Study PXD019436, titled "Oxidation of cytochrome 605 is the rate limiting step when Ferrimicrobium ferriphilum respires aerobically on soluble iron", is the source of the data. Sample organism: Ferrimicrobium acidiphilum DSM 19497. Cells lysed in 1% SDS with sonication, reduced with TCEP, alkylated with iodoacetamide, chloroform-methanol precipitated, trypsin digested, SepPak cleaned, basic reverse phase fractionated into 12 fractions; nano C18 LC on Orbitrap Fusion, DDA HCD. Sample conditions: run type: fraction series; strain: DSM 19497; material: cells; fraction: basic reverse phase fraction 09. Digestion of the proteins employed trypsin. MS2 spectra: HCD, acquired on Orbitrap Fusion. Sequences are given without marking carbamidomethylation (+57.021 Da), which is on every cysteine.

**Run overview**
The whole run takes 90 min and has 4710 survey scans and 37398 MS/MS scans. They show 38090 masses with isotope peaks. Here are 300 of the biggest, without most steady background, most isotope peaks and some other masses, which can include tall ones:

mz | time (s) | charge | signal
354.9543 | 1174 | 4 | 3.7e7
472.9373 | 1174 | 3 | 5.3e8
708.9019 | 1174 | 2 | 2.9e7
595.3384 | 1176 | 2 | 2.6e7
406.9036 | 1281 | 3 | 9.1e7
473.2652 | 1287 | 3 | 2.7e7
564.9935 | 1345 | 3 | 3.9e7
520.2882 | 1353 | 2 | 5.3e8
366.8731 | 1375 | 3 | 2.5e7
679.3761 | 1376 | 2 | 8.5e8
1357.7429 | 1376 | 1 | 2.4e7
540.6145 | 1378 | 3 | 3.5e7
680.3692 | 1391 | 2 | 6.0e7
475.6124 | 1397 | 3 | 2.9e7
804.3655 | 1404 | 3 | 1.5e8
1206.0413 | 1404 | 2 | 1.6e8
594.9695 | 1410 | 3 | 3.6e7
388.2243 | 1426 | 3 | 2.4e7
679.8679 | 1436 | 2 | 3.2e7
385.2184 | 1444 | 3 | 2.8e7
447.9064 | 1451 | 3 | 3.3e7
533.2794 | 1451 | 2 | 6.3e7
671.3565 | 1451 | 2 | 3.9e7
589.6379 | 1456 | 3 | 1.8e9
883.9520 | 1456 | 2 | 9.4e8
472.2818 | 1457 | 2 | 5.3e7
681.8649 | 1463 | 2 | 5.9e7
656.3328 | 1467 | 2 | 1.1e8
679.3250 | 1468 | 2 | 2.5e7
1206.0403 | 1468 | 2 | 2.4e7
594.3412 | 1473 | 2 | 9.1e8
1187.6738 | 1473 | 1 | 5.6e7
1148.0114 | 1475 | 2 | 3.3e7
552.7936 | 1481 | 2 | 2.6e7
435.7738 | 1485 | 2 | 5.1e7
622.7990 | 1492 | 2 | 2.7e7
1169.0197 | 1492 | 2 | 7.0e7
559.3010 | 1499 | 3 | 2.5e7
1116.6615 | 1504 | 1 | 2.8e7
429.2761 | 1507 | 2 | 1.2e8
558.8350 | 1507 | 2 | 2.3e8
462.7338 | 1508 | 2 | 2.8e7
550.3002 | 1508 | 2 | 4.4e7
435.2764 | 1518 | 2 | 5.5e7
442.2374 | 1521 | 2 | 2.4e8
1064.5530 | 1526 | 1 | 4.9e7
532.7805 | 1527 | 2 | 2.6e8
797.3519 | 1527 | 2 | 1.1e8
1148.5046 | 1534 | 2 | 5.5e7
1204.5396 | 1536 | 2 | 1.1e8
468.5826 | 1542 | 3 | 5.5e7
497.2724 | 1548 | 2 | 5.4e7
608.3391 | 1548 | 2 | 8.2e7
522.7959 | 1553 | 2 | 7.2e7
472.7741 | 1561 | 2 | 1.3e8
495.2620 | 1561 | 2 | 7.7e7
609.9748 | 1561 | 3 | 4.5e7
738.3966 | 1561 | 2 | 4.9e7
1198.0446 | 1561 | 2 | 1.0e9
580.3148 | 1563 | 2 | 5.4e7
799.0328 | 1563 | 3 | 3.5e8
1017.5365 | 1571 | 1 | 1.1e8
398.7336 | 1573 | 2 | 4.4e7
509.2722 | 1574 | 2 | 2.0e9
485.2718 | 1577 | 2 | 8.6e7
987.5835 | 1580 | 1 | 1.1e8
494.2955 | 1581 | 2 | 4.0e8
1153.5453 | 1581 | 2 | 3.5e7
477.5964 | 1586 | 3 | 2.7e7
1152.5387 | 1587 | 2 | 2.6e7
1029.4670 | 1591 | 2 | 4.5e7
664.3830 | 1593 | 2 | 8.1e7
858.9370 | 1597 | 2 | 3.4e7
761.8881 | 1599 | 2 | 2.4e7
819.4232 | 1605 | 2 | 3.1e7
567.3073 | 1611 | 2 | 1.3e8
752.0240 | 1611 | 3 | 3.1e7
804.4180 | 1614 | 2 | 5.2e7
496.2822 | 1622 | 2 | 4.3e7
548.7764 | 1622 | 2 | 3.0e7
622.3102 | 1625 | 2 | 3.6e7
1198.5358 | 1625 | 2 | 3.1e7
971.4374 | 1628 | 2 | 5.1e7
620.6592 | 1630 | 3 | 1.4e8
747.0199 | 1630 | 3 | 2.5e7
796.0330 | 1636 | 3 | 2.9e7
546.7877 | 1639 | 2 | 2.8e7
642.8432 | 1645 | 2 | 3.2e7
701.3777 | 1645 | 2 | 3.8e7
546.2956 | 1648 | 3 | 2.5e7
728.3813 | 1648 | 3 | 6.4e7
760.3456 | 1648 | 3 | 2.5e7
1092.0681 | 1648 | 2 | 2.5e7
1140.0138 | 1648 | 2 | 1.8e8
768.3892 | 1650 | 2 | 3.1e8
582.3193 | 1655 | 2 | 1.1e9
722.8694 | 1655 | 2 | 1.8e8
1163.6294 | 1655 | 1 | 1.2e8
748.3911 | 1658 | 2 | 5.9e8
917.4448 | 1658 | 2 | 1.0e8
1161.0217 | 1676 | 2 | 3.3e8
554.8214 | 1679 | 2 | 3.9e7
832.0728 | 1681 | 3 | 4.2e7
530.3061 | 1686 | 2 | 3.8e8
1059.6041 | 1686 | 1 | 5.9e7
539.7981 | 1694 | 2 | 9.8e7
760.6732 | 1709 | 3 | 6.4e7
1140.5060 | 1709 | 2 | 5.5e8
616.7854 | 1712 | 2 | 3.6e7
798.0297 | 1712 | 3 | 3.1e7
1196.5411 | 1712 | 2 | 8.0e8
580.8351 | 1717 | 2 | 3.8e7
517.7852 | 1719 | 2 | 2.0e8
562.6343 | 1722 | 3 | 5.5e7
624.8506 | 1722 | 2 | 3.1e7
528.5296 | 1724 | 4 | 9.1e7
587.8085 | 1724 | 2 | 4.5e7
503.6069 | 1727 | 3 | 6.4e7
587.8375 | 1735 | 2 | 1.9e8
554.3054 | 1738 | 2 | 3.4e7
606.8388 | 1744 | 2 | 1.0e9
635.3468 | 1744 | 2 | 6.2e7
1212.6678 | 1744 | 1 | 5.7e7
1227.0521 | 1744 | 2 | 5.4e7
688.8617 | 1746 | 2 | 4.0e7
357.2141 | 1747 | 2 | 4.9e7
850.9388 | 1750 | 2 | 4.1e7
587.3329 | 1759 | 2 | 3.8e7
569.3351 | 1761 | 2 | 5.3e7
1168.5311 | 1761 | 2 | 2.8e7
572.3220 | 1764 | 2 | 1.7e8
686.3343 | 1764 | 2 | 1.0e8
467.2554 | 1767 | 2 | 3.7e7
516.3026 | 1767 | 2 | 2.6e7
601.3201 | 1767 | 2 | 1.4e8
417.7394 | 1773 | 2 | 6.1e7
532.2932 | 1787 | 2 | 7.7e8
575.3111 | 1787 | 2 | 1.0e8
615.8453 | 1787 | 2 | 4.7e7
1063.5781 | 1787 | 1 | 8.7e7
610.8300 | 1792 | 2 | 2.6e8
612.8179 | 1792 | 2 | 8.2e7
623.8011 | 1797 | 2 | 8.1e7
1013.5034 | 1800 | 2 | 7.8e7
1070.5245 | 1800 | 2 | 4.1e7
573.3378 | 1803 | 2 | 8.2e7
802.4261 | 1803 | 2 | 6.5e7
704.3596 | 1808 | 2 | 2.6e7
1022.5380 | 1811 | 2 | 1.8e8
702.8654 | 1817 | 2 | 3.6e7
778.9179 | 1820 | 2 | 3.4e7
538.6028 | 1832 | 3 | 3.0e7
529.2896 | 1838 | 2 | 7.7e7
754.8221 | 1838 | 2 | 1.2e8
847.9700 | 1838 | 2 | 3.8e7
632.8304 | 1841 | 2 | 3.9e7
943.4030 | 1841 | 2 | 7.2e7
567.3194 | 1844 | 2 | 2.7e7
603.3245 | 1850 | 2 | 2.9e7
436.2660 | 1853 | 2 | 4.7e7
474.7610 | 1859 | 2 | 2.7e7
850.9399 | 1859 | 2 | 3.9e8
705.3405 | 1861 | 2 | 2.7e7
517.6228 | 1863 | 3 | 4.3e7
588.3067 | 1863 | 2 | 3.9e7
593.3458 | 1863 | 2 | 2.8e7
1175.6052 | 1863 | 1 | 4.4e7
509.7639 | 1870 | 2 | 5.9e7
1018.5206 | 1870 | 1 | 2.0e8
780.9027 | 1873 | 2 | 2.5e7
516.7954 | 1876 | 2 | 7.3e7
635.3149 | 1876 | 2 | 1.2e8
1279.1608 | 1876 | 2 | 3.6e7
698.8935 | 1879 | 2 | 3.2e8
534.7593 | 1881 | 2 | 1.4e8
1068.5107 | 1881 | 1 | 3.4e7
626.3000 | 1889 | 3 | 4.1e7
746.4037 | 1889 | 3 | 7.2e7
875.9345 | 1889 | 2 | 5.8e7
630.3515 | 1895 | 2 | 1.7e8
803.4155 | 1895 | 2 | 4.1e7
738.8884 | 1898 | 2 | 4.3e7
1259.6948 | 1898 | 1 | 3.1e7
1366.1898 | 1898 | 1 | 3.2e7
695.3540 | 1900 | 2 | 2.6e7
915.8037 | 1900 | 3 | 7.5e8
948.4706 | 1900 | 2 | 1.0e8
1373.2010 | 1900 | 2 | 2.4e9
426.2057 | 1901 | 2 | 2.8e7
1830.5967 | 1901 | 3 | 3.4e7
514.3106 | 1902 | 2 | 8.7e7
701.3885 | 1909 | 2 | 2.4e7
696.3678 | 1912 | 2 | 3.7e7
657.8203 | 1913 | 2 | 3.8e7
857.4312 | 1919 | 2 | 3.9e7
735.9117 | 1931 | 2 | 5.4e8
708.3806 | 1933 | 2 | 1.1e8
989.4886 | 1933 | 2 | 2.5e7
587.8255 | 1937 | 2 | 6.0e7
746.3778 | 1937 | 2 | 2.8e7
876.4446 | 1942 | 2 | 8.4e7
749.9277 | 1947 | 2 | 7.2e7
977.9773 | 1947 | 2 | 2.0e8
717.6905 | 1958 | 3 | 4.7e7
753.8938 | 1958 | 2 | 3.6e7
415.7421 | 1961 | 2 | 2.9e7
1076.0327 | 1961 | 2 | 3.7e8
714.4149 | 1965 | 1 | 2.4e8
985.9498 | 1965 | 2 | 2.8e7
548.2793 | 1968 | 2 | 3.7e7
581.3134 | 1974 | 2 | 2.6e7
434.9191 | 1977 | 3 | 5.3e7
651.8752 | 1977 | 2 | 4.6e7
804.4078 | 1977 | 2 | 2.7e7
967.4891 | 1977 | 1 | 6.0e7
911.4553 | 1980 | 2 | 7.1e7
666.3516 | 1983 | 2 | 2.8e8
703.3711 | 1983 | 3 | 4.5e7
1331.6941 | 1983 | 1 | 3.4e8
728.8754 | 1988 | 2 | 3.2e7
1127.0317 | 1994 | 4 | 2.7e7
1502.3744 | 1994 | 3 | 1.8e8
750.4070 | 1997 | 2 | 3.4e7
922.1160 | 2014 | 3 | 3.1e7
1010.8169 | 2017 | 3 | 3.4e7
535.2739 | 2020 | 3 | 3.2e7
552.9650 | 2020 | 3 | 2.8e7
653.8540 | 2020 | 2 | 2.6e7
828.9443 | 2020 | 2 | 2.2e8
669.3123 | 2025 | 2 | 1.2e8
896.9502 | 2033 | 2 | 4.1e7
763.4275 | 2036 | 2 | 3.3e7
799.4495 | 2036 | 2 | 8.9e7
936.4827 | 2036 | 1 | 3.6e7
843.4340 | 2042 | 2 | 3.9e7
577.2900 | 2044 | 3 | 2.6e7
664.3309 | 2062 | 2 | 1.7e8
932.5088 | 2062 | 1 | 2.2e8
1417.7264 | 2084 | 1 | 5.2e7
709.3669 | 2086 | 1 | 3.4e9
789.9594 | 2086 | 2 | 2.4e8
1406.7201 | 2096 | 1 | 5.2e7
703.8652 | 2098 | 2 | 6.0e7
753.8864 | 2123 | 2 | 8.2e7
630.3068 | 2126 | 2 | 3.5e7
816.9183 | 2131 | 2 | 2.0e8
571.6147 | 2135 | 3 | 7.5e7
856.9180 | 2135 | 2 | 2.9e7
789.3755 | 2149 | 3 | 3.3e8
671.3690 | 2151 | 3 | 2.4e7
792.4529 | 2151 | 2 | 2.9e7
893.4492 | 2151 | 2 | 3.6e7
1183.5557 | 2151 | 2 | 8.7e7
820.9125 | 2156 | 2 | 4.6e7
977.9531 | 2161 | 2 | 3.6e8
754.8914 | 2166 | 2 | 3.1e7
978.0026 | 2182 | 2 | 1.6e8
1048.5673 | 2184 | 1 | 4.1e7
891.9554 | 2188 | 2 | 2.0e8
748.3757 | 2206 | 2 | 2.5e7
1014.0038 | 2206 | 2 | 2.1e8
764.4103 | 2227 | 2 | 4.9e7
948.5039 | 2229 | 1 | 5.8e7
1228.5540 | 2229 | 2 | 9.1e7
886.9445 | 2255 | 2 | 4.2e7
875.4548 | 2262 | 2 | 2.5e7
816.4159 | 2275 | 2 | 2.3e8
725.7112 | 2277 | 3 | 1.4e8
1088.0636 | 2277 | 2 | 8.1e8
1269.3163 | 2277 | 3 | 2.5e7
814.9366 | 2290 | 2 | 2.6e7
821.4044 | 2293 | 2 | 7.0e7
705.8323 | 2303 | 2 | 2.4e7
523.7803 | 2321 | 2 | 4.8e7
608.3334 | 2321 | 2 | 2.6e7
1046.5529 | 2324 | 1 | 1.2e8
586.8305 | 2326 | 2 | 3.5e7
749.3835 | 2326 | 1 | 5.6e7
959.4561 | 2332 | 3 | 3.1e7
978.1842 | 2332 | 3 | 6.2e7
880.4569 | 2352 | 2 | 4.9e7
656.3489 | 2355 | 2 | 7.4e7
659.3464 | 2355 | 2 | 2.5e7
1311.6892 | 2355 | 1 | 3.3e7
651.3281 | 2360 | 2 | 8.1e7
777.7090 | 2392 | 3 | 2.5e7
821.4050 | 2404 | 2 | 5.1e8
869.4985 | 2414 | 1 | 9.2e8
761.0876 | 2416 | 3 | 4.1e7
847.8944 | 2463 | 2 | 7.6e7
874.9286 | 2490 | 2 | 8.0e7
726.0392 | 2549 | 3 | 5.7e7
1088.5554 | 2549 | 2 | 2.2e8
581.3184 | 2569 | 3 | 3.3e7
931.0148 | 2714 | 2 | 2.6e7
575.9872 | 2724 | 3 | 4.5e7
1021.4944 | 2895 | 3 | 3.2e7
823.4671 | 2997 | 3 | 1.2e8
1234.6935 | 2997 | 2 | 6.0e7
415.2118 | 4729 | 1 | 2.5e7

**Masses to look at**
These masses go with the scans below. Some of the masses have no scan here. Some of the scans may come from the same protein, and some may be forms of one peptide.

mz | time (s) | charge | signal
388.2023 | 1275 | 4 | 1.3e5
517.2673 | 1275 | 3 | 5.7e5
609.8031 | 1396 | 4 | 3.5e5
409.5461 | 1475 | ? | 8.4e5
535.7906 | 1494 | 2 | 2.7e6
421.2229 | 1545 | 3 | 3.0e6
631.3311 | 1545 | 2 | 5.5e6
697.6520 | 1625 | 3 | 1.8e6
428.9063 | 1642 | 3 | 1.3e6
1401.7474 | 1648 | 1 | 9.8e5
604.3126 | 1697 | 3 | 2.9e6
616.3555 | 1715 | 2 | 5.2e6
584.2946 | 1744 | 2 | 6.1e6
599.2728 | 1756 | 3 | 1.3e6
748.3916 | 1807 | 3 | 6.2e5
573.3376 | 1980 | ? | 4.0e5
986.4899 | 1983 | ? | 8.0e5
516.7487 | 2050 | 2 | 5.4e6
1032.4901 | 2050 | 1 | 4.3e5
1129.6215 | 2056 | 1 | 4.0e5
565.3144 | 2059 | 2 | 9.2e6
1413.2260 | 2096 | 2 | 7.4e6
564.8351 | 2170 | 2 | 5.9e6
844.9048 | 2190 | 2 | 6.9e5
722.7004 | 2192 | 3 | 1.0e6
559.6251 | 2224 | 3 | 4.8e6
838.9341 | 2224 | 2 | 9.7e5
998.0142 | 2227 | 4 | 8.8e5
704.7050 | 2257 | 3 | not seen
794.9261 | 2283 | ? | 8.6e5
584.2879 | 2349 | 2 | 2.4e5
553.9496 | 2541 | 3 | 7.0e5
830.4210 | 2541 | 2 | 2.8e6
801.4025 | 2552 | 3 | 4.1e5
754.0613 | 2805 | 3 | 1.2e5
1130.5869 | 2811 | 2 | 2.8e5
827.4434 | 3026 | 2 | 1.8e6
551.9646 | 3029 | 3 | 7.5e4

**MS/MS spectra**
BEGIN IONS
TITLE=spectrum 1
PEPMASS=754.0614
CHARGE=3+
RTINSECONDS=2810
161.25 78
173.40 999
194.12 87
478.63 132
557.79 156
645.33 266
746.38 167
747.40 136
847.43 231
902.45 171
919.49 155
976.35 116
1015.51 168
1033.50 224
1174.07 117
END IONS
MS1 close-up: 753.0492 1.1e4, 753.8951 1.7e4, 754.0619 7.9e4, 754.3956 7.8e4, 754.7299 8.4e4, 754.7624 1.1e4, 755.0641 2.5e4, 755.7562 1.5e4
Annotation: 645.33: y6 | 746.38: y7 | 847.43: y8 | 1033.50: y10 | 902.45: b9
Sequence: SSGEVTEVLLVIDATTGQN(deam)GLR (70%); SSGEVTEVLLVIDATTGQ(deam)NGLR (15%)
From: Signal recognition particle receptor FtsY (ftsY, A0A0D8FW63)

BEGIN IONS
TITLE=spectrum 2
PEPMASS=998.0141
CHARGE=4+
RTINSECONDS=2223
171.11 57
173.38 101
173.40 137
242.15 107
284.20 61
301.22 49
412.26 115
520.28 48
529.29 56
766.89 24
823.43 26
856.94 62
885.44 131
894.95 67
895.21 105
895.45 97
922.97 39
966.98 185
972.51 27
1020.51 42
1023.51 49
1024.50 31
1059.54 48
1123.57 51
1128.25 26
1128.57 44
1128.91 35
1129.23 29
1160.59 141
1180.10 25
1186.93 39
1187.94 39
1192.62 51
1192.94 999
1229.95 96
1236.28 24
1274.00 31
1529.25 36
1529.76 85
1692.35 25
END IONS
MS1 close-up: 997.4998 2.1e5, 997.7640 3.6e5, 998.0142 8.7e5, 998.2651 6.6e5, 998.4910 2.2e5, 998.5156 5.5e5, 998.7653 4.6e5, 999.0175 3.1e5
Annotation: 529.29: y10 2+ | 856.94: y16 2+ | 885.44: y17 2+ | 966.98: y18 2+ | 1023.51: y19 2+ | 1123.57: y21 2+ | 1180.10: y22 2+ | 1529.25: y29 2+ | 1128.25: y32 3+ | 1160.59: y33 3+ | 1192.94: y34 3+ | 171.11: b2 | 284.20: b3 | 412.26: b4 | 520.28: y10-H2O 2+ | 242.15: internal LQ | 1529.76: y29 2+ M+1
Sequence: VALQPPPLDGPKSEAELEALYGPNVTEDGIGGEEALRR isolated at M+1 (90%)
From: L-2,4-diaminobutyrate decarboxylase (ddc, A0A0D8FQK6)

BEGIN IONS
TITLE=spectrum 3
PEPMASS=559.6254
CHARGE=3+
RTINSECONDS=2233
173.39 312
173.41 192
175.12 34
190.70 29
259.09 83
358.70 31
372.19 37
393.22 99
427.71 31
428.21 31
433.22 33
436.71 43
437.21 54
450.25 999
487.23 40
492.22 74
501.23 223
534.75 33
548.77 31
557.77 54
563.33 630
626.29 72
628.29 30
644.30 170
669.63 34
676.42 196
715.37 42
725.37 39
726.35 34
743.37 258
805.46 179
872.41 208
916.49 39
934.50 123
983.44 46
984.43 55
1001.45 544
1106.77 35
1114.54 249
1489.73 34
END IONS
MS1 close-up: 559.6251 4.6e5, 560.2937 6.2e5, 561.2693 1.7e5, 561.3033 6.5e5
Annotation: 175.12: y1 | 393.22: y3 | 450.25: y4 | 563.33: y5 | 676.42: y6 | 805.46: y7 | 934.50: y8 | 644.30: b5 | 743.37: b6 | 372.19: b6 2+ | 872.41: b7 | 436.71: b7 2+ | 1001.45: b8 | 501.23: b8 2+ | 1114.54: b9 | 557.77: b9 2+ | 916.49: y8-H2O | 626.29: b5-H2O | 983.44: b8-H2O | 984.43: b8-NH3 | 492.22: b8-H2O 2+ | 548.77: b9-H2O 2+ | 715.37: a6 | 259.09: internal EE
Sequence: QREETVEELLGFAR (99%)
From: Anthranilate phosphoribosyltransferase (trpD, A0A0D8FU01)

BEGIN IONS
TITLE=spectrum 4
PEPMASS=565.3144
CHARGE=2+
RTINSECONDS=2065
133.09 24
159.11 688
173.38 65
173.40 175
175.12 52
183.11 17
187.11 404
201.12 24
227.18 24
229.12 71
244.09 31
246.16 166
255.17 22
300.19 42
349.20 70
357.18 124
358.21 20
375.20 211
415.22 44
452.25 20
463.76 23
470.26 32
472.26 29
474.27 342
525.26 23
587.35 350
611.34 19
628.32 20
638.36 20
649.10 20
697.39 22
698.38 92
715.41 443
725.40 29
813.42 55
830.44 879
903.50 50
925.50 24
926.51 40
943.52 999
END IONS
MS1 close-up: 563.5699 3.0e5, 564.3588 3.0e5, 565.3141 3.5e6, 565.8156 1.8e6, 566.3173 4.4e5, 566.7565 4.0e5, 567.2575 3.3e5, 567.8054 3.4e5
Annotation: 175.12: y1 | 246.16: y2 | 375.20: y3 | 474.27: y4 | 587.35: y5 | 715.41: y6 | 358.21: y6 2+ | 830.44: y7 | 943.52: y8 | 472.26: y8 2+ | 187.11: b2 | 300.19: b3 | 415.22: b4 | 697.39: y6-H2O | 698.38: y6-NH3 | 349.20: y6-H2O 2+ | 813.42: y7-NH3 | 463.76: y8-NH3 2+ | 525.26: b5-H2O | 159.11: a2 | 201.12: internal LD-CO | 229.12: internal LD | 244.09: internal DQ | 357.18: internal LDQ | 470.26: internal LDQL
Sequence: SVLDQLVEAR (99%)
From: MarR family protein (FEAC_28320, A0A0D8FT45)

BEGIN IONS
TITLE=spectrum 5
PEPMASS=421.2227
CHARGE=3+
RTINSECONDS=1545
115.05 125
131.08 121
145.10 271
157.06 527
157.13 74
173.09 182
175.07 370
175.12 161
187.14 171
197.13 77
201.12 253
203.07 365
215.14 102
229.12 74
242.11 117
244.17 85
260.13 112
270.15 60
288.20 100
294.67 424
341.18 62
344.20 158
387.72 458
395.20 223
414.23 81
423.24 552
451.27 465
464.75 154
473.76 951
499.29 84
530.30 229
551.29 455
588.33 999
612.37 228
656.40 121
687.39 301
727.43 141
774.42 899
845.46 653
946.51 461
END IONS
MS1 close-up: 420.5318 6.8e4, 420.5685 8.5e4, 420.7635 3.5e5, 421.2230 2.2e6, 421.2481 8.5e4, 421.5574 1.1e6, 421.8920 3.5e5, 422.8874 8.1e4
Annotation: 175.12: y1 | 288.20: y2 | 451.27: y3 | 588.33: y4 | 294.67: y4 2+ | 687.39: y5 | 344.20: y5 2+ | 774.42: y6 | 387.72: y6 2+ | 845.46: y7 | 423.24: y7 2+ | 946.51: y8 | 473.76: y8 2+ | 530.30: y9 2+ | 203.07: b2 | 414.23: y7-H2O 2+ | 464.75: y8-H2O 2+ | 175.07: a2 | 145.10: internal TA-CO | 173.09: internal TA | 187.14: internal IT-CO | 197.13: internal IT-H2O | 201.12: internal DI-CO | 215.14: internal IT | 229.12: internal DI | 242.11: internal TAS-H2O | 260.13: internal TAS
Sequence: SDITASVHYLR (99%)
From: DUF3501 family protein (FEAC_15370, A0A0D8FU05)
Looks chimeric with: KQLEIVGVGYR (3+), giving 395.20: y3 | 499.29: b4 | 551.29: y5 | 612.37: b5

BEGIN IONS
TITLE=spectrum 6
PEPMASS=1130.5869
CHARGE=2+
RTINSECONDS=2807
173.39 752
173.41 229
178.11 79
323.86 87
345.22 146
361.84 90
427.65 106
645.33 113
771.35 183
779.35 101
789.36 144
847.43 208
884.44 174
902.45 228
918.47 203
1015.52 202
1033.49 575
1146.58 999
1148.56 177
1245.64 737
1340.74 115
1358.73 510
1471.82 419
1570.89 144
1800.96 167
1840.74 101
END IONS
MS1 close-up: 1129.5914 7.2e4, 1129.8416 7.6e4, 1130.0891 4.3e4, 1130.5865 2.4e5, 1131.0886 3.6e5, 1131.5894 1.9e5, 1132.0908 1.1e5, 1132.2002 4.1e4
Annotation: 345.22: y3 | 645.33: y6 | 847.43: y8 | 918.47: y9 | 1033.49: y10 | 1146.58: y11 | 1245.64: y12 | 1358.73: y13 | 1471.82: y14 | 1570.89: y15 | 789.36: b8 | 902.45: b9 | 771.35: b8-H2O | 884.44: b9-H2O
Sequence: SSGEVTEVLLVIDATTGQN(deam)GLR (90%); SSGEVTEVLLVIDATTGQ(deam)NGLR (5%)
From: Signal recognition particle receptor FtsY (ftsY, A0A0D8FW63)

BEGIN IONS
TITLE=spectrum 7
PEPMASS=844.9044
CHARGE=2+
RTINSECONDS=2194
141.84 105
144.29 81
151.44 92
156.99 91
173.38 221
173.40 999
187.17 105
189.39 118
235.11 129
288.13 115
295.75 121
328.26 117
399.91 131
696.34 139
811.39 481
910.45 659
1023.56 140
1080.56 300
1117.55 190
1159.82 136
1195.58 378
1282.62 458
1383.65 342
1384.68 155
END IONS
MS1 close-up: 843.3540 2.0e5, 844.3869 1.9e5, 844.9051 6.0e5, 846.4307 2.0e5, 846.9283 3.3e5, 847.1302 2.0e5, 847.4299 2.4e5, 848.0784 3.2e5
Annotation: 811.39: y7 | 910.45: y8 | 1080.56: y10 | 1195.58: y11 | 1282.62: y12 | 1383.65: y13 | 235.11: b2 | 288.13: b3-H2O
Sequence: FSATSDGLVDSSDLFK (90%)
From: Uncharacterized protein (FEAC_03810, A0A0D8FXK9)

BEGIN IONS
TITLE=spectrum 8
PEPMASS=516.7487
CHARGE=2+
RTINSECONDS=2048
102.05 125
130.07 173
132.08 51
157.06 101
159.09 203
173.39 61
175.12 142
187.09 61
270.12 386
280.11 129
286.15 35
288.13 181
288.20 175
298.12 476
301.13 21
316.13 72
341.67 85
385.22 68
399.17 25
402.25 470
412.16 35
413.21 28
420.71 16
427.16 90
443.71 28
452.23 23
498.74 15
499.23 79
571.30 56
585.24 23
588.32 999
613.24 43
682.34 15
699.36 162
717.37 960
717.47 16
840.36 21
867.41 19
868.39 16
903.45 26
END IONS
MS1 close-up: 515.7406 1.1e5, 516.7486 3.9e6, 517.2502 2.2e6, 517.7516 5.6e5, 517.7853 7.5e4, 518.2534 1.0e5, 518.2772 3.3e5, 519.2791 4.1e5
Annotation: 175.12: y1 | 288.20: y2 | 402.25: y3 | 588.32: y4 | 717.37: y5 | 903.45: y6 | 452.23: y6 2+ | 316.13: b2 | 385.22: y3-NH3 | 571.30: y4-NH3 | 286.15: y4-NH3 2+ | 699.36: y5-H2O | 443.71: y6-NH3 2+ | 298.12: b2-H2O | 427.16: b3-H2O | 613.24: b4-H2O | 840.36: b6-H2O | 102.05: a1 | 288.13: a2 | 301.13: internal WN | 159.09: immonium W
Sequence: EWEWNLR (99%)
From: LarA-like N-terminal domain-containing protein (FEAC_14380, A0A0D8FUL5)

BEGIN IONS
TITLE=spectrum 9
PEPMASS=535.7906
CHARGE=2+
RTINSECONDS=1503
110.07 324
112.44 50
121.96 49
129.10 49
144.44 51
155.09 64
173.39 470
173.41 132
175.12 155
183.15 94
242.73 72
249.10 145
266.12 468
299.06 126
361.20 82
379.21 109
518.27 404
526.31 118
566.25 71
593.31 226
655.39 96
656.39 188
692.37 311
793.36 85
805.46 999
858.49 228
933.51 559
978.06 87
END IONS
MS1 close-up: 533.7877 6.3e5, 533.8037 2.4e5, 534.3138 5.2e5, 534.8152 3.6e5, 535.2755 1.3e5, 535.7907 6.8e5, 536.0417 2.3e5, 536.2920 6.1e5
Annotation: 175.12: y1 | 593.31: y5 | 692.37: y6 | 805.46: y7 | 933.51: y8 | 266.12: b2 | 379.21: b3 | 249.10: b2-NH3 | 361.20: b3-H2O | 518.27: b5-NH3 | 110.07: immonium H
Sequence: HQLVGVFDR (99%)
From: Anthranilate phosphoribosyltransferase (trpD, A0A0D8FU01)

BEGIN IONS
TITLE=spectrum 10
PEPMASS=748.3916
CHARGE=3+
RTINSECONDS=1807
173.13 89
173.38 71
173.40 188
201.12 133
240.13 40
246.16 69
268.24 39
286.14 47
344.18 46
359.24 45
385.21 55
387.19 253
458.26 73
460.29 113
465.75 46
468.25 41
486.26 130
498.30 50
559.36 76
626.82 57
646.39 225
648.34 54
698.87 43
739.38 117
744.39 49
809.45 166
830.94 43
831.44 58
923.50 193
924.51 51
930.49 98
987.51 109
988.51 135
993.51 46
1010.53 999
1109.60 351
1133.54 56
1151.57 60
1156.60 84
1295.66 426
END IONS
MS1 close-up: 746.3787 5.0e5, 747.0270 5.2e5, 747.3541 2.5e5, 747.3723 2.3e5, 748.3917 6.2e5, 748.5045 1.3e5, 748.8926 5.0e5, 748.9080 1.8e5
Annotation: 246.16: y2 | 359.24: y3 | 559.36: y5 | 201.12: b2 | 458.26: b5 | 173.13: a2
Sequence: SISLGDLDWLPASQ(deam)AESLIAR (45%); SISLGDLDWLPASQAESLIAR isolated at M+1 (5%)
From: DNA 3'-5' helicase (addA, A0A0D8FW74), if the peptide is right

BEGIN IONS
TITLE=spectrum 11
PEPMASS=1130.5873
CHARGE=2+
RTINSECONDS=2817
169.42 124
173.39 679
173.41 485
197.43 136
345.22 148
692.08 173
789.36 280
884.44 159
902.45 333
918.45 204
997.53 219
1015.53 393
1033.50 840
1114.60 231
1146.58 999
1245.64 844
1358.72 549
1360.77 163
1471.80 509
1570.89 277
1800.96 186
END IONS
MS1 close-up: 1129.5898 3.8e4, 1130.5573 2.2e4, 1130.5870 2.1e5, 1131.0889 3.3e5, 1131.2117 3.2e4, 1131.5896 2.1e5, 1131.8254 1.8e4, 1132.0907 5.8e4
The same precursor as scan 6 and at about the same time. Recurring here: that scan's y3, y9, y10, y11, y12, y13, y14 and y15.
Annotation: 345.22: y3 | 918.45: y9 | 1033.50: y10 | 1146.58: y11 | 1245.64: y12 | 1358.72: y13 | 1471.80: y14 | 1570.89: y15 | 1800.96: y17 | 789.36: b8 | 902.45: b9 | 1015.53: b10 | 1114.60: b11 | 884.44: b9-H2O | 997.53: b10-H2O
Sequence: SSGEVTEVLLVIDATTGQN(deam)GLR (80%); SSGEVTEVLLVIDATTGQ(deam)NGLR (5%)
From: Signal recognition particle receptor FtsY (ftsY, A0A0D8FW63)

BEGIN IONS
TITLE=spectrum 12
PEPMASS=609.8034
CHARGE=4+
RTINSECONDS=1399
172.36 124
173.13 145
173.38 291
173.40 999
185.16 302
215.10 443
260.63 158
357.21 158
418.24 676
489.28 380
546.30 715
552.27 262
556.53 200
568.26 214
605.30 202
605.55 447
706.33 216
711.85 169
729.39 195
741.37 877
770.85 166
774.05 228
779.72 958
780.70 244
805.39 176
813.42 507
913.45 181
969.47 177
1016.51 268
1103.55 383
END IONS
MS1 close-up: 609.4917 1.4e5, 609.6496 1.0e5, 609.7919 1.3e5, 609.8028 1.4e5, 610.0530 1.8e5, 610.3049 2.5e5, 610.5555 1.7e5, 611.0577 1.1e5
Annotation: 729.39: y7 | 1016.51: y10 | 1103.55: y11 | 552.27: y11 2+ | 711.85: y14 2+ | 969.47: y19 2+ | 741.37: y23 3+ | 779.72: y24 3+ | 215.10: b2 | 605.30: p-H2O 4+ | 605.55: p-NH3 4+
Sequence: VDGGGLIHHGAYGVSESASTHGLSK (90%)
From: Penicillin-binding protein 4 (pbpE, A0A0D8FQP7)

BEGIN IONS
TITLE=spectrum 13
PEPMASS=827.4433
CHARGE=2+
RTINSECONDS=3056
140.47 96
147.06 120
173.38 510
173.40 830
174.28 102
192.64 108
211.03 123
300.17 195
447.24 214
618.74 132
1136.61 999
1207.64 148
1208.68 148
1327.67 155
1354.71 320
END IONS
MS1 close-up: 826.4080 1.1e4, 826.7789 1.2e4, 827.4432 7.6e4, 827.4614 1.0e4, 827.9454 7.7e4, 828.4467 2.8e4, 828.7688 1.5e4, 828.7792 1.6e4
Annotation: 1136.61: y10 | 1207.64: y11 | 1354.71: y12 | 300.17: b2 | 447.24: b3
Sequence: WLFAPFDAAAILYR (60%)
From: L-2,4-diaminobutyrate decarboxylase (ddc, A0A0D8FQK6), if the peptide is right

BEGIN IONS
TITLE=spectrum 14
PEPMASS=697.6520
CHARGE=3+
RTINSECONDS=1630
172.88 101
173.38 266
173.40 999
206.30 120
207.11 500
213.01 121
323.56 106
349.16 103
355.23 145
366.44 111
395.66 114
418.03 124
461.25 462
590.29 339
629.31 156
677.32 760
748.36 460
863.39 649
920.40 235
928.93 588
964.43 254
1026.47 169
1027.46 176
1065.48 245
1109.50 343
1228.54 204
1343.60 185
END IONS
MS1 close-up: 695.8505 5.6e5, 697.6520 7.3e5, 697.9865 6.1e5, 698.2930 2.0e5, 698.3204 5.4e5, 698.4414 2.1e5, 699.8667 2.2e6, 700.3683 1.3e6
Annotation: 461.25: y4 | 590.29: y5 | 677.32: y6 | 748.36: y7 | 964.43: y9 | 1065.48: y10 | 928.93: y16 2+ | 349.16: b3 | 863.39: b7 | 1026.47: b8 | 1228.54: b10 | 1343.60: b11 | 920.40: y16-NH3 2+ | 1109.50: b9-H2O | 207.11: a2
Sequence: SFNYTHIYTTDASEAQSR (99%)
From: Deoxyguanosinetriphosphate triphosphohydrolase (dgt, A0A0D8FSV6)

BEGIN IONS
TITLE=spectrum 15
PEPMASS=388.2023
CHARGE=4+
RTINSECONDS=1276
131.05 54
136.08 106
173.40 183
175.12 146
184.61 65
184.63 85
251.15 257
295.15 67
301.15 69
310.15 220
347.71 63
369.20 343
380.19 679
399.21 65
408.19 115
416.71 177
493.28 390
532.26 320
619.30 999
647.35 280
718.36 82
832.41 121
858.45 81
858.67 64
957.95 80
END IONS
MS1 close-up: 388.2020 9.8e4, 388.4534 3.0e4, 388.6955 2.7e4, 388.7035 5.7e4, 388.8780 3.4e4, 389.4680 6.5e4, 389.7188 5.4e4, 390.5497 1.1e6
Annotation: 175.12: y1 | 369.20: y3 | 532.26: y4 | 619.30: y5 | 310.15: y5 2+ | 718.36: y6 | 832.41: y8 | 416.71: y8 2+ | 251.15: b2 | 380.19: b3 | 493.28: b4 | 647.35: b6 | 295.15: y2-NH3 | 301.15: y5-H2O 2+ | 136.08: immonium Y
Sequence: IHELPGAGGVSYGHR (99%)
From: Alanine racemase (alr, A0A0D8FXR7)

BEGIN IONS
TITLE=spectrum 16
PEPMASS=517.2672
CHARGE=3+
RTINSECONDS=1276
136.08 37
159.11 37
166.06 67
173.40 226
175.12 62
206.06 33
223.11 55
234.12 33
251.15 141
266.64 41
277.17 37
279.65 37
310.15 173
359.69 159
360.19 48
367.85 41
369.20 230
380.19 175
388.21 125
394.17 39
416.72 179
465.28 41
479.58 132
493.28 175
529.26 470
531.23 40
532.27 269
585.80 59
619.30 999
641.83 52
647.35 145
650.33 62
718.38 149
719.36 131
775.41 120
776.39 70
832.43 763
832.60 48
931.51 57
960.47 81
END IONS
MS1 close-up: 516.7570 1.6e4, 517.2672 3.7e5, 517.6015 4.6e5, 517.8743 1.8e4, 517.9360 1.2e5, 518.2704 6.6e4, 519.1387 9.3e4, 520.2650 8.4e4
Same neutral mass as scan 15, in a different charge state and at about the same time. The peaks in common include that scan's b3, b4, b6, y1, y3, y4, y5 and y5 2+.
Annotation: 175.12: y1 | 369.20: y3 | 532.27: y4 | 266.64: y4 2+ | 619.30: y5 | 310.15: y5 2+ | 960.47: y10 | 529.26: y11 2+ | 585.80: y12 2+ | 650.33: y13 2+ | 479.58: y14 3+ | 251.15: b2 | 380.19: b3 | 493.28: b4 | 647.35: b6 | 718.38: b7 | 359.69: b7 2+ | 775.41: b8 | 388.21: b8 2+ | 832.43: b9 | 416.72: b9 2+ | 931.51: b10 | 465.28: a4 | 136.08: immonium Y
Sequence: IHELPGAGGVSYGHR (99%)
From: Alanine racemase (alr, A0A0D8FXR7)

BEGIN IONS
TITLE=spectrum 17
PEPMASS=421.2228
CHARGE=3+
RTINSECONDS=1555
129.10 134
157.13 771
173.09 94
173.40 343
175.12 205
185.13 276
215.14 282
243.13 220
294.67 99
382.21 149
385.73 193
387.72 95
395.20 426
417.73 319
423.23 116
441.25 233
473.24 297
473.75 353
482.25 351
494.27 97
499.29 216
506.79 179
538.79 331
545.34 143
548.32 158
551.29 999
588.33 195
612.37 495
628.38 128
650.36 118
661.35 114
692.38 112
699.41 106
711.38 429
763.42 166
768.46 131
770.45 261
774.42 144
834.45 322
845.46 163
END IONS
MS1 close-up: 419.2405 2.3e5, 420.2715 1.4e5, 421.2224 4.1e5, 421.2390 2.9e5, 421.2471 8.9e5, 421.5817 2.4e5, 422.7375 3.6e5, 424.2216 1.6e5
The same precursor as scan 5 and at about the same time. The peaks in common include scan 5's y1, y4, y4 2+, y6, y6 2+, y7, y7 2+ and y8 2+.
Annotation: 175.12: y1 | 588.33: y4 | 294.67: y4 2+ | 774.42: y6 | 387.72: y6 2+ | 845.46: y7 | 423.23: y7 2+ | 473.75: y8 2+
Sequence: SDITASVHYLR (90%)
From: DUF3501 family protein (FEAC_15370, A0A0D8FU05)
Looks chimeric with: KQLEIVGVGYR (3+), giving 395.20: y3 | 494.27: y4 | 499.29: b4 | 551.29: y5 | 612.37: b5 | 650.36: y6 | 768.46: b7

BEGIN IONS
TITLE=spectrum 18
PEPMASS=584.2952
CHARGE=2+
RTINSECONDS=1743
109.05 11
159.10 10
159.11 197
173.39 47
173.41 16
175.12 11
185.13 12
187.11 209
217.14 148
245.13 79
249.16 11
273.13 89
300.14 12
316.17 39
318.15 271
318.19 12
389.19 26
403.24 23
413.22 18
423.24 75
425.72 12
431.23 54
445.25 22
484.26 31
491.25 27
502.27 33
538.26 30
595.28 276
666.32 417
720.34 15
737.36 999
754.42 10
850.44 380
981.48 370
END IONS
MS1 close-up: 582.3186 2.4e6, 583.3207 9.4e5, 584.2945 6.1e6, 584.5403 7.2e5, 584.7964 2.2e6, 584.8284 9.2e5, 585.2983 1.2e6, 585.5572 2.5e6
Annotation: 175.12: y1 | 423.24: y3 | 538.26: y4 | 595.28: y5 | 666.32: y6 | 737.36: y7 | 850.44: y8 | 425.72: y8 2+ | 981.48: y9 | 491.25: y9 2+ | 187.11: b2 | 318.15: b3 | 431.23: b4 | 502.27: b5 | 720.34: y7-NH3 | 300.14: b3-H2O | 413.22: b4-H2O | 484.26: b5-H2O | 159.11: a2 | 403.24: a4 | 185.13: internal IA | 217.14: internal MI-CO | 245.13: internal MI | 316.17: internal MIA
Sequence: SVMIAAGDTFR (99%)
From: Signal recognition particle receptor FtsY (ftsY, A0A0D8FW63)

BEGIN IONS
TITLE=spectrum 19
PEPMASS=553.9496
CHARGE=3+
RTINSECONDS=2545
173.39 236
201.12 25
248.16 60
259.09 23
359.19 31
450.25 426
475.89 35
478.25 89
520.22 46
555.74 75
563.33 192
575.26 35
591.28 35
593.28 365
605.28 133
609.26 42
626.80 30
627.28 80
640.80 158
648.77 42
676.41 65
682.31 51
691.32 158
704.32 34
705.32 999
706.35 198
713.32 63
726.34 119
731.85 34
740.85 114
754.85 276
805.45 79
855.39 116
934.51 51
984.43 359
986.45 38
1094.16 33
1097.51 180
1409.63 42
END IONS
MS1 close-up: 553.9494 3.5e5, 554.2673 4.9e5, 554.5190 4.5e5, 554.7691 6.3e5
Relative to scan 3, this peptide measures about 17.03 Da lighter. Recurring here: scan 3's y4, y5, y6, y7 and y8. Moved by the same mass: that scan's b5 to 627.28, b6 to 726.34, b7 to 855.39, b8 to 984.43, b9 to 1097.51.
Annotation: 450.25: y4 | 563.33: y5 | 676.41: y6 | 805.45: y7 | 934.51: y8 | 627.28: b5 | 726.34: b6 | 855.39: b7 | 984.43: b8 | 1097.51: b9 | 609.26: b5-H2O
Sequence: (pyro)-QREETVEELLGFAR (90%)
From: Anthranilate phosphoribosyltransferase (trpD, A0A0D8FU01)

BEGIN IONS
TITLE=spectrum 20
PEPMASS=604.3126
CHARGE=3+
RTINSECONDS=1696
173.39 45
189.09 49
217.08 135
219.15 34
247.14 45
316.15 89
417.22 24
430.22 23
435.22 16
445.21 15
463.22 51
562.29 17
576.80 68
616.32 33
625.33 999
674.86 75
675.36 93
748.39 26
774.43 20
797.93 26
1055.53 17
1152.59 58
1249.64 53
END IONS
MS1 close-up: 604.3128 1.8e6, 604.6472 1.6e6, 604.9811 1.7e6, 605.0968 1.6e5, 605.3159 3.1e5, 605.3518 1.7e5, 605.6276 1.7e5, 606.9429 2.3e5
Annotation: 674.86: y12 2+ | 463.22: b4 | 675.36: b6 | 445.21: b4-H2O | 435.22: a4
Sequence: GLEYLVEQ(deam)GFVTTPTR (40%)
From: Penicillin-binding protein 4 (pbpE, A0A0D8FQP7), if the peptide is right

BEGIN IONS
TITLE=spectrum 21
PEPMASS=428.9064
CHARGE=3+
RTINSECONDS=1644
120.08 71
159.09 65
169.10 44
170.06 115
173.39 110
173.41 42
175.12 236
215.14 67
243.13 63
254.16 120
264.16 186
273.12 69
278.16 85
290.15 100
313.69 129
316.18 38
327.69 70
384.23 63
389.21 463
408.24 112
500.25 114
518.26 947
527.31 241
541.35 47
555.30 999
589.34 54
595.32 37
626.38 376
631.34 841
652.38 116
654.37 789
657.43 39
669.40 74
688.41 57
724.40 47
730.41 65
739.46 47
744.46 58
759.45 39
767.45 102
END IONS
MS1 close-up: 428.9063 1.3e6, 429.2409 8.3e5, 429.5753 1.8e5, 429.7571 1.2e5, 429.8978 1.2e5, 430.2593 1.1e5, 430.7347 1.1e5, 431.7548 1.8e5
Annotation: 175.12: y1 | 290.15: y2 | 389.21: y3 | 518.26: y4 | 631.34: y5 | 316.18: y5 2+ | 730.41: y6 | 254.16: b2 | 408.24: b4 | 555.30: b5 | 278.16: b5 2+ | 654.37: b6 | 327.69: b6 2+ | 767.45: b7 | 384.23: b7 2+ | 273.12: y2-NH3 | 500.25: y4-H2O | 527.31: a5 | 626.38: a6 | 739.46: a7 | 215.14: internal LE-CO | 243.13: internal LE | 120.08: immonium F
Sequence: PRPGFVLEVDR (99%)
From: LarA-like N-terminal domain-containing protein (FEAC_14380, A0A0D8FUL5)

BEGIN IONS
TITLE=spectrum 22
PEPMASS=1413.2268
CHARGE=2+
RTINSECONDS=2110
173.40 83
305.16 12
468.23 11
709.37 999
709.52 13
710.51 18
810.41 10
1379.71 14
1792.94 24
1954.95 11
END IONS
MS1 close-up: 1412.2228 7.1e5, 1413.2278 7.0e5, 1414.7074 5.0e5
Annotation: 709.37: y7
Sequence: GETGEVIDRVGFALAQ(deam)TAVSLLGGSYGR isolated at M+1 (30%); GETGEVIDRVGFALAQTAVSLLGGSYGR isolated at M+2 (10%)
From: ADP-dependent (S)-NAD(P)H-hydrate dehydratase (nnr, A0A0D8FWW0), if the peptide is right

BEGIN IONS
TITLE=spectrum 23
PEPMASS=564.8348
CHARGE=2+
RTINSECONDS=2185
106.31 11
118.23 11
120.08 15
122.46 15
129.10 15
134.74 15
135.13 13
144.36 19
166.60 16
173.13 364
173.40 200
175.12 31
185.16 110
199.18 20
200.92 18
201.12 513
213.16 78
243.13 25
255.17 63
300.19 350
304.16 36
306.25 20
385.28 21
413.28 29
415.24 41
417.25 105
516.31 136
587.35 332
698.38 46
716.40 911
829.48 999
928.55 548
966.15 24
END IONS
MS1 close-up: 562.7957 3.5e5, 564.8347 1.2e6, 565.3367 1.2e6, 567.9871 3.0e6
Annotation: 175.12: y1 | 304.16: y2 | 417.25: y3 | 516.31: y4 | 587.35: y5 | 716.40: y6 | 829.48: y7 | 415.24: y7 2+ | 928.55: y8 | 201.12: b2 | 300.19: b3 | 413.28: b4 | 698.38: y6-H2O | 173.13: a2 | 385.28: a4 | 185.16: internal LV-CO | 213.16: internal LV | 243.13: internal IE
Sequence: SLVIEAVLER (99%)
From: LarA-like N-terminal domain-containing protein (FEAC_14380, A0A0D8FUL5)

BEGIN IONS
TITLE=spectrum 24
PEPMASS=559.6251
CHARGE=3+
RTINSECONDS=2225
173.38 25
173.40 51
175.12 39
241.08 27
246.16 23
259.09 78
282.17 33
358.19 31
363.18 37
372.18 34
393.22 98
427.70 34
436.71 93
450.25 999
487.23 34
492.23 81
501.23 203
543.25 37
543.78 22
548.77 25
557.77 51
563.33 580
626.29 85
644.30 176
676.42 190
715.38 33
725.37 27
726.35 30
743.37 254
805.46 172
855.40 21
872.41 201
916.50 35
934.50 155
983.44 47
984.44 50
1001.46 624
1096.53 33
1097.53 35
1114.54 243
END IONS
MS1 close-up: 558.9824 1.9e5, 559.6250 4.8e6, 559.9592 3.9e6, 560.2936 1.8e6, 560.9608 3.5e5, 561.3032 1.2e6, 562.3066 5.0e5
Same precursor as scan 3 and at about the same time. The peaks in common include scan 3's b9 2+, y1, y3, y4, y5, y6, y7 and y8.
Annotation: 175.12: y1 | 246.16: y2 | 393.22: y3 | 450.25: y4 | 563.33: y5 | 282.17: y5 2+ | 676.42: y6 | 805.46: y7 | 934.50: y8 | 543.25: b4 | 644.30: b5 | 743.37: b6 | 872.41: b7 | 436.71: b7 2+ | 1001.46: b8 | 501.23: b8 2+ | 1114.54: b9 | 557.77: b9 2+ | 916.50: y8-H2O | 626.29: b5-H2O | 726.35: b6-NH3 | 363.18: b6-H2O 2+ | 427.70: b7-H2O 2+ | 983.44: b8-H2O | 984.44: b8-NH3 | 492.23: b8-H2O 2+ | 1096.53: b9-H2O | 548.77: b9-H2O 2+ | 715.38: a6 | 241.08: internal EE-H2O | 259.09: internal EE | 1097.53: b9-H2O M+1
Sequence: QREETVEELLGFAR (99%)
From: Anthranilate phosphoribosyltransferase (trpD, A0A0D8FU01)

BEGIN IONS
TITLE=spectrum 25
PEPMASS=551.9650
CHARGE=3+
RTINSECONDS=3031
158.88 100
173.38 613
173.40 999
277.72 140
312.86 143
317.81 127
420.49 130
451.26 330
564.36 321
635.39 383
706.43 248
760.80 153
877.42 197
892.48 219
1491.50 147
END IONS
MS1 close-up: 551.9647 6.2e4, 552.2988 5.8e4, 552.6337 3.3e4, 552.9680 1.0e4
Annotation: 451.26: y3 | 564.36: y4 | 635.39: y5 | 706.43: y6 | 892.48: y8 | 877.42: b7
Sequence: WLFAPFDAAAILYR (90%)
From: L-2,4-diaminobutyrate decarboxylase (ddc, A0A0D8FQK6)

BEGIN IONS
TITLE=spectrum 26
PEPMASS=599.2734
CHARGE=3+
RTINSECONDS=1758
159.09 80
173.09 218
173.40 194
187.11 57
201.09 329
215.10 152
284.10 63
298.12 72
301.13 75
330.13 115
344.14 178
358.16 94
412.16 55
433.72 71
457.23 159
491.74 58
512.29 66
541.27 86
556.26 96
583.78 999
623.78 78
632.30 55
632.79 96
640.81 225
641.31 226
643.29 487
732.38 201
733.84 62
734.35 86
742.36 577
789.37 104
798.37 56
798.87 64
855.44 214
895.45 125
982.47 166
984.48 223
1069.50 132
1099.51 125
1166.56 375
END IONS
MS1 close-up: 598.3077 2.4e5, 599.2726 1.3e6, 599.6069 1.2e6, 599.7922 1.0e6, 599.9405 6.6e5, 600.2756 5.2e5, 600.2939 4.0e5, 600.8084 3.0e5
Annotation: 512.29: y4 | 732.38: y6 | 895.45: y7 | 982.47: y8 | 491.74: y8 2+ | 1069.50: y9 | 1166.56: y10 | 583.78: y10 2+ | 640.81: y11 2+ | 733.84: y12 2+ | 798.37: y13 2+ | 201.09: b2 | 330.13: b3 | 632.30: y11-NH3 2+ | 789.37: y13-H2O 2+ | 173.09: a2 | 301.13: internal WN | 159.09: immonium W | 641.31: y11 2+ M+1 | 798.87: y13 2+ M+1
Sequence: AEEWNPSSYGYHLSR (99%)
From: L-2,4-diaminobutyrate decarboxylase (ddc, A0A0D8FQK6)
Looks chimeric with: VDELVSSMYR (2+), giving 215.10: b2 | 344.14: b3 | 457.23: b4 | 643.29: y5 | 742.36: y6 | 855.44: y7 | 984.48: y8 | 1099.51: y9

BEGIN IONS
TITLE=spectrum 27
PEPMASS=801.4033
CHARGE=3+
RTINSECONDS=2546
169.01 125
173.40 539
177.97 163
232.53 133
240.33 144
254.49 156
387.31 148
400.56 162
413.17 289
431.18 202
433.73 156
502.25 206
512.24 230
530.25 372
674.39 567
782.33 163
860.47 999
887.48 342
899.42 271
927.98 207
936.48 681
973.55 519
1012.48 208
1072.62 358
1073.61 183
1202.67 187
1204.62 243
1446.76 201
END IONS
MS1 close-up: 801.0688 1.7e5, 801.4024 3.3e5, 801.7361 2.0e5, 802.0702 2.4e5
Annotation: 674.39: y6 | 860.47: y7 | 973.55: y8 | 1072.62: y9 | 1446.76: y13 | 936.48: y17 2+ | 431.18: b4 | 530.25: b5 | 1012.48: b10 | 927.98: y17-NH3 2+ | 413.17: b4-H2O | 512.24: b5-H2O
Sequence: ETEAVPAEQGSTEVIWSDLLAR isolated at M+1 (90%)
From: Anthranilate phosphoribosyltransferase (trpD, A0A0D8FU01)

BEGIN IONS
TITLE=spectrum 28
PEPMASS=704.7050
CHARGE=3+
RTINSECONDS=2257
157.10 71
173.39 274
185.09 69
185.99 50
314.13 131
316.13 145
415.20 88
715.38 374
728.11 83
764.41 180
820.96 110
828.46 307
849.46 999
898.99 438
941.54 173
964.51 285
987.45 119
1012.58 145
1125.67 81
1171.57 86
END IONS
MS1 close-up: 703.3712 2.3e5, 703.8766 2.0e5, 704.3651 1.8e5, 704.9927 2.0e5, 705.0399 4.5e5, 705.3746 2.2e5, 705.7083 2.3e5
Annotation: 715.38: y6 | 828.46: y7 | 941.54: y8 | 1012.58: y9 | 1125.67: y10 | 764.41: y14 2+ | 820.96: y15 2+ | 849.46: y16 2+ | 898.99: y17 2+ | 964.51: y18 2+ | 185.09: b2 | 316.13: b3 | 415.20: b4 | 987.45: b10 | 1171.57: b12 | 157.10: a2
Sequence: SPMVGLSDAELAILGEEKPR (99%)
From: DNA 3'-5' helicase (addA, A0A0D8FW74)

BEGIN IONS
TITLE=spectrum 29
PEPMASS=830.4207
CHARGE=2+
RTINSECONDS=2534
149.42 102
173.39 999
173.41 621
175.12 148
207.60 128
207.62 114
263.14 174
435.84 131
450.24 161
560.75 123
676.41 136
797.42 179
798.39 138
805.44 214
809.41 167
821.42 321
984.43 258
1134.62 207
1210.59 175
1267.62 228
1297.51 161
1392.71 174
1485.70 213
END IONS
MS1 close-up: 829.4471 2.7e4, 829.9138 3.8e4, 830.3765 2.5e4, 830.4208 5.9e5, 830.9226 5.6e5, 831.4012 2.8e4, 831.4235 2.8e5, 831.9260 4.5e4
Same neutral mass as scan 19, at another charge and at about the same time. The peaks in common include that scan's b8, y4, y6 and y7.
Annotation: 175.12: y1 | 450.24: y4 | 676.41: y6 | 805.44: y7 | 1134.62: y10 | 1392.71: y12 | 984.43: b8 | 1210.59: b10 | 1267.62: b11 | 1485.70: b13 | 821.42: p-H2O 2+
Sequence: (pyro)-QREETVEELLGFAR (99%)
From: Anthranilate phosphoribosyltransferase (trpD, A0A0D8FU01)

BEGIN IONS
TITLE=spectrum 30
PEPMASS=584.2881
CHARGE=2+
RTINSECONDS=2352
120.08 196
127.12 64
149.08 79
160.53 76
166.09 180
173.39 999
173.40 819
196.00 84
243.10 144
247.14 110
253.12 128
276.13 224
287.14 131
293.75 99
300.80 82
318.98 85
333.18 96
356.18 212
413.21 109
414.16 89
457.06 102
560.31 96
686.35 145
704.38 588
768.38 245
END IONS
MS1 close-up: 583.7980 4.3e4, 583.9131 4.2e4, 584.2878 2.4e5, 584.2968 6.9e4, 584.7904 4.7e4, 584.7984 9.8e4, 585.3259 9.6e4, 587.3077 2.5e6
Annotation: 166.09: y1 | 253.12: y2 | 276.13: b2 | 686.35: b6 | 120.08: immonium F
Sequence: FQLPAEAASSF (85%)
From: DUF3501 family protein (FEAC_15370, A0A0D8FU05)

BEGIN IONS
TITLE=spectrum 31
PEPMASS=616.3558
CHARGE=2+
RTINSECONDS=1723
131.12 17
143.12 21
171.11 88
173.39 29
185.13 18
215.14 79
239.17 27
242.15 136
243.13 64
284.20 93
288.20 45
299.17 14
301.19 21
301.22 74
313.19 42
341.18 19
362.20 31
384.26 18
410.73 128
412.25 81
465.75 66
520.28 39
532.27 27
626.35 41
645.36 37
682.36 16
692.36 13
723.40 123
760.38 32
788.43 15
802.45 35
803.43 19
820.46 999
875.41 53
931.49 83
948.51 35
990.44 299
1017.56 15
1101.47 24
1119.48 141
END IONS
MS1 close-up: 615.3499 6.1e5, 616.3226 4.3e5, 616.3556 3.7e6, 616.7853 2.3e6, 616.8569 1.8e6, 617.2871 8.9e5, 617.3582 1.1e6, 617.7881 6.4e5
Annotation: 301.19: y3 | 626.35: y6 | 723.40: y7 | 362.20: y7 2+ | 820.46: y8 | 410.73: y8 2+ | 948.51: y9 | 171.11: b2 | 284.20: b3 | 412.25: b4 | 802.45: y8-H2O | 803.43: y8-NH3 | 931.49: y9-NH3 | 465.75: y9-H2O 2+ | 143.12: a2 | 384.26: a4 | 185.13: internal AL | 242.15: internal LQ | 313.19: internal ALQ | 520.28: internal PPPLD
Sequence: VALQPPPLDGPK (99%)
From: L-2,4-diaminobutyrate decarboxylase (ddc, A0A0D8FQK6)
Looks chimeric with: IEDDDLEDLR (2+), giving 243.13: b2 | 288.20: y2 | 532.27: y4 | 645.36: y5 | 760.38: y6 | 875.41: y7 | 990.44: y8 | 1119.48: y9

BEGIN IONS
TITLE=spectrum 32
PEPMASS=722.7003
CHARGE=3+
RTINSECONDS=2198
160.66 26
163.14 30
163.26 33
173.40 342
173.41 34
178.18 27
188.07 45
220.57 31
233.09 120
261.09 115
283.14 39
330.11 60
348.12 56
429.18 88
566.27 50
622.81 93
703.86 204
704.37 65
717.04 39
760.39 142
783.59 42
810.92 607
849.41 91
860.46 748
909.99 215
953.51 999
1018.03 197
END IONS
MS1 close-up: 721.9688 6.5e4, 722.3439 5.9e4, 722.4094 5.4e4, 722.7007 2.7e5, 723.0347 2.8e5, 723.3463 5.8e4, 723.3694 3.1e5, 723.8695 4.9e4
Annotation: 703.86: y12 2+ | 810.92: y14 2+ | 860.46: y15 2+ | 909.99: y16 2+ | 953.51: y17 2+ | 1018.03: y18 2+ | 261.09: b2 | 348.12: b3 | 760.39: b7 | 330.11: b3-H2O | 429.18: b4-H2O | 233.09: a2
Sequence: MESVVTIAEVANYDRELAR (90%)
From: ADP-dependent (S)-NAD(P)H-hydrate dehydratase (nnr, A0A0D8FWW0)

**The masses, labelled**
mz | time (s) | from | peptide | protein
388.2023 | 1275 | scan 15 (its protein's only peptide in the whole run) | IHELPGAGGVSYGHR | alr (rests on one peptide)
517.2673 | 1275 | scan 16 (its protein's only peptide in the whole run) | IHELPGAGGVSYGHR | alr (rests on one peptide)
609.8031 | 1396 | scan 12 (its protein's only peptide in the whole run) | VDGGGLIHHGAYGVSESASTHGLSK | pbpE (rests on one peptide)
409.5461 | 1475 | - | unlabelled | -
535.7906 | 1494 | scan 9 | HQLVGVFDR | trpD
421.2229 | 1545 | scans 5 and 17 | SDITASVHYLR | DUF3501 family protein (A0A0D8FU05)
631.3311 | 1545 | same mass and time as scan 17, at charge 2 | SDITASVHYLR | DUF3501 family protein (A0A0D8FU05)
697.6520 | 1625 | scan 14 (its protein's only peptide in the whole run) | SFNYTHIYTTDASEAQSR | dgt (rests on one peptide)
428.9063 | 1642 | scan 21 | PRPGFVLEVDR | LarA-like N-terminal domain-containing protein (A0A0D8FUL5)
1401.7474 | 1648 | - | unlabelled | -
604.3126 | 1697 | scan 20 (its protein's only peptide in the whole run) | GLEYLVEQ(deam)GFVTTPTR (only a guess) | pbpE, if the peptide is right (rests on one peptide)
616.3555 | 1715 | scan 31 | VALQPPPLDGPK | ddc
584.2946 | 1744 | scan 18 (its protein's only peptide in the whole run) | SVMIAAGDTFR | ftsY (rests on one peptide)
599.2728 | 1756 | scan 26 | AEEWNPSSYGYHLSR | ddc
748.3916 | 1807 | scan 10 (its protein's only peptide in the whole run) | SISLGDLDWLPASQ(deam)AESLIAR (only a guess) | addA, if the peptide is right (rests on one peptide)
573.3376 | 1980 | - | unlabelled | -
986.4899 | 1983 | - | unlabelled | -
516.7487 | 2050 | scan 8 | EWEWNLR | LarA-like N-terminal domain-containing protein (A0A0D8FUL5)
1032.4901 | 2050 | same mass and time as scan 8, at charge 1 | EWEWNLR | LarA-like N-terminal domain-containing protein (A0A0D8FUL5)
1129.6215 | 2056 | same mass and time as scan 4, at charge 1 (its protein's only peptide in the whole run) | SVLDQLVEAR | MarR family protein (A0A0D8FT45) (rests on one peptide)
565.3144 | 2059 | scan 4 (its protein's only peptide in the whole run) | SVLDQLVEAR | MarR family protein (A0A0D8FT45) (rests on one peptide)
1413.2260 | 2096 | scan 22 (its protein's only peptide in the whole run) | GETGEVIDRVGFALAQ(deam)TAVSLLGGSYGR isolated at M+1 (only a guess) | nnr, if the peptide is right (rests on one peptide)
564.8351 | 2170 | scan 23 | SLVIEAVLER | LarA-like N-terminal domain-containing protein (A0A0D8FUL5)
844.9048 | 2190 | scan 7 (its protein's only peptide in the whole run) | FSATSDGLVDSSDLFK | Uncharacterized protein (A0A0D8FXK9) (rests on one peptide)
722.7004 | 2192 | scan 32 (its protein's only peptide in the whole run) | MESVVTIAEVANYDRELAR | nnr (rests on one peptide)
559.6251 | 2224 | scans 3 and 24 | QREETVEELLGFAR | trpD
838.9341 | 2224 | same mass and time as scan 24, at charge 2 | QREETVEELLGFAR | trpD
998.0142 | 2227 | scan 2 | VALQPPPLDGPKSEAELEALYGPNVTEDGIGGEEALRR isolated at M+1 | ddc
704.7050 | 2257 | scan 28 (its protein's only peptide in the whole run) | SPMVGLSDAELAILGEEKPR | addA (rests on one peptide)
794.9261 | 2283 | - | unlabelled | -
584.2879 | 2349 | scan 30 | FQLPAEAASSF | DUF3501 family protein (A0A0D8FU05)
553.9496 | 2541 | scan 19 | (pyro)-QREETVEELLGFAR | trpD
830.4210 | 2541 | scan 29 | (pyro)-QREETVEELLGFAR | trpD
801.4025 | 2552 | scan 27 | ETEAVPAEQGSTEVIWSDLLAR isolated at M+1 | trpD
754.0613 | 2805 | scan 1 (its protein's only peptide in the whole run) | SSGEVTEVLLVIDATTGQN(deam)GLR (site uncertain) | ftsY (rests on one peptide)
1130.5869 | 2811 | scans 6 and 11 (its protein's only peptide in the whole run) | SSGEVTEVLLVIDATTGQN(deam)GLR (site uncertain) | ftsY (rests on one peptide)
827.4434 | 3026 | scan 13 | WLFAPFDAAAILYR (uncertain) | ddc, if the peptide is right
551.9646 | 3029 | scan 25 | WLFAPFDAAAILYR | ddc

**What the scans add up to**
- Scans 1, 6, 11 and 18: 2 peptides of Signal recognition particle receptor FtsY (ftsY, A0A0D8FW63). These scans cover residues 224-234 and 308-329 of its 399 residues.
- Scans 2, 25, 26 and 31: 4 peptides of L-2,4-diaminobutyrate decarboxylase (ddc, A0A0D8FQK6). These scans cover residues 23-60, 289-302 and 324-338 of its 458 residues. Scan 13 may belong here too.
- Scans 3, 9, 19, 24, 27 and 29: 3 peptides of Anthranilate phosphoribosyltransferase (trpD, A0A0D8FU01). These scans cover residues 26-47, 85-98 and 227-235 of its 375 residues.
- Scans 5, 17 and 30: 2 peptides of DUF3501 family protein (FEAC_15370, A0A0D8FU05). These scans cover residues 140-161 of its 196 residues.
- Scans 8, 21 and 23: 3 peptides of LarA-like N-terminal domain-containing protein (FEAC_14380, A0A0D8FUL5). These scans cover residues 2-12, 98-107 and 277-283 of its 528 residues.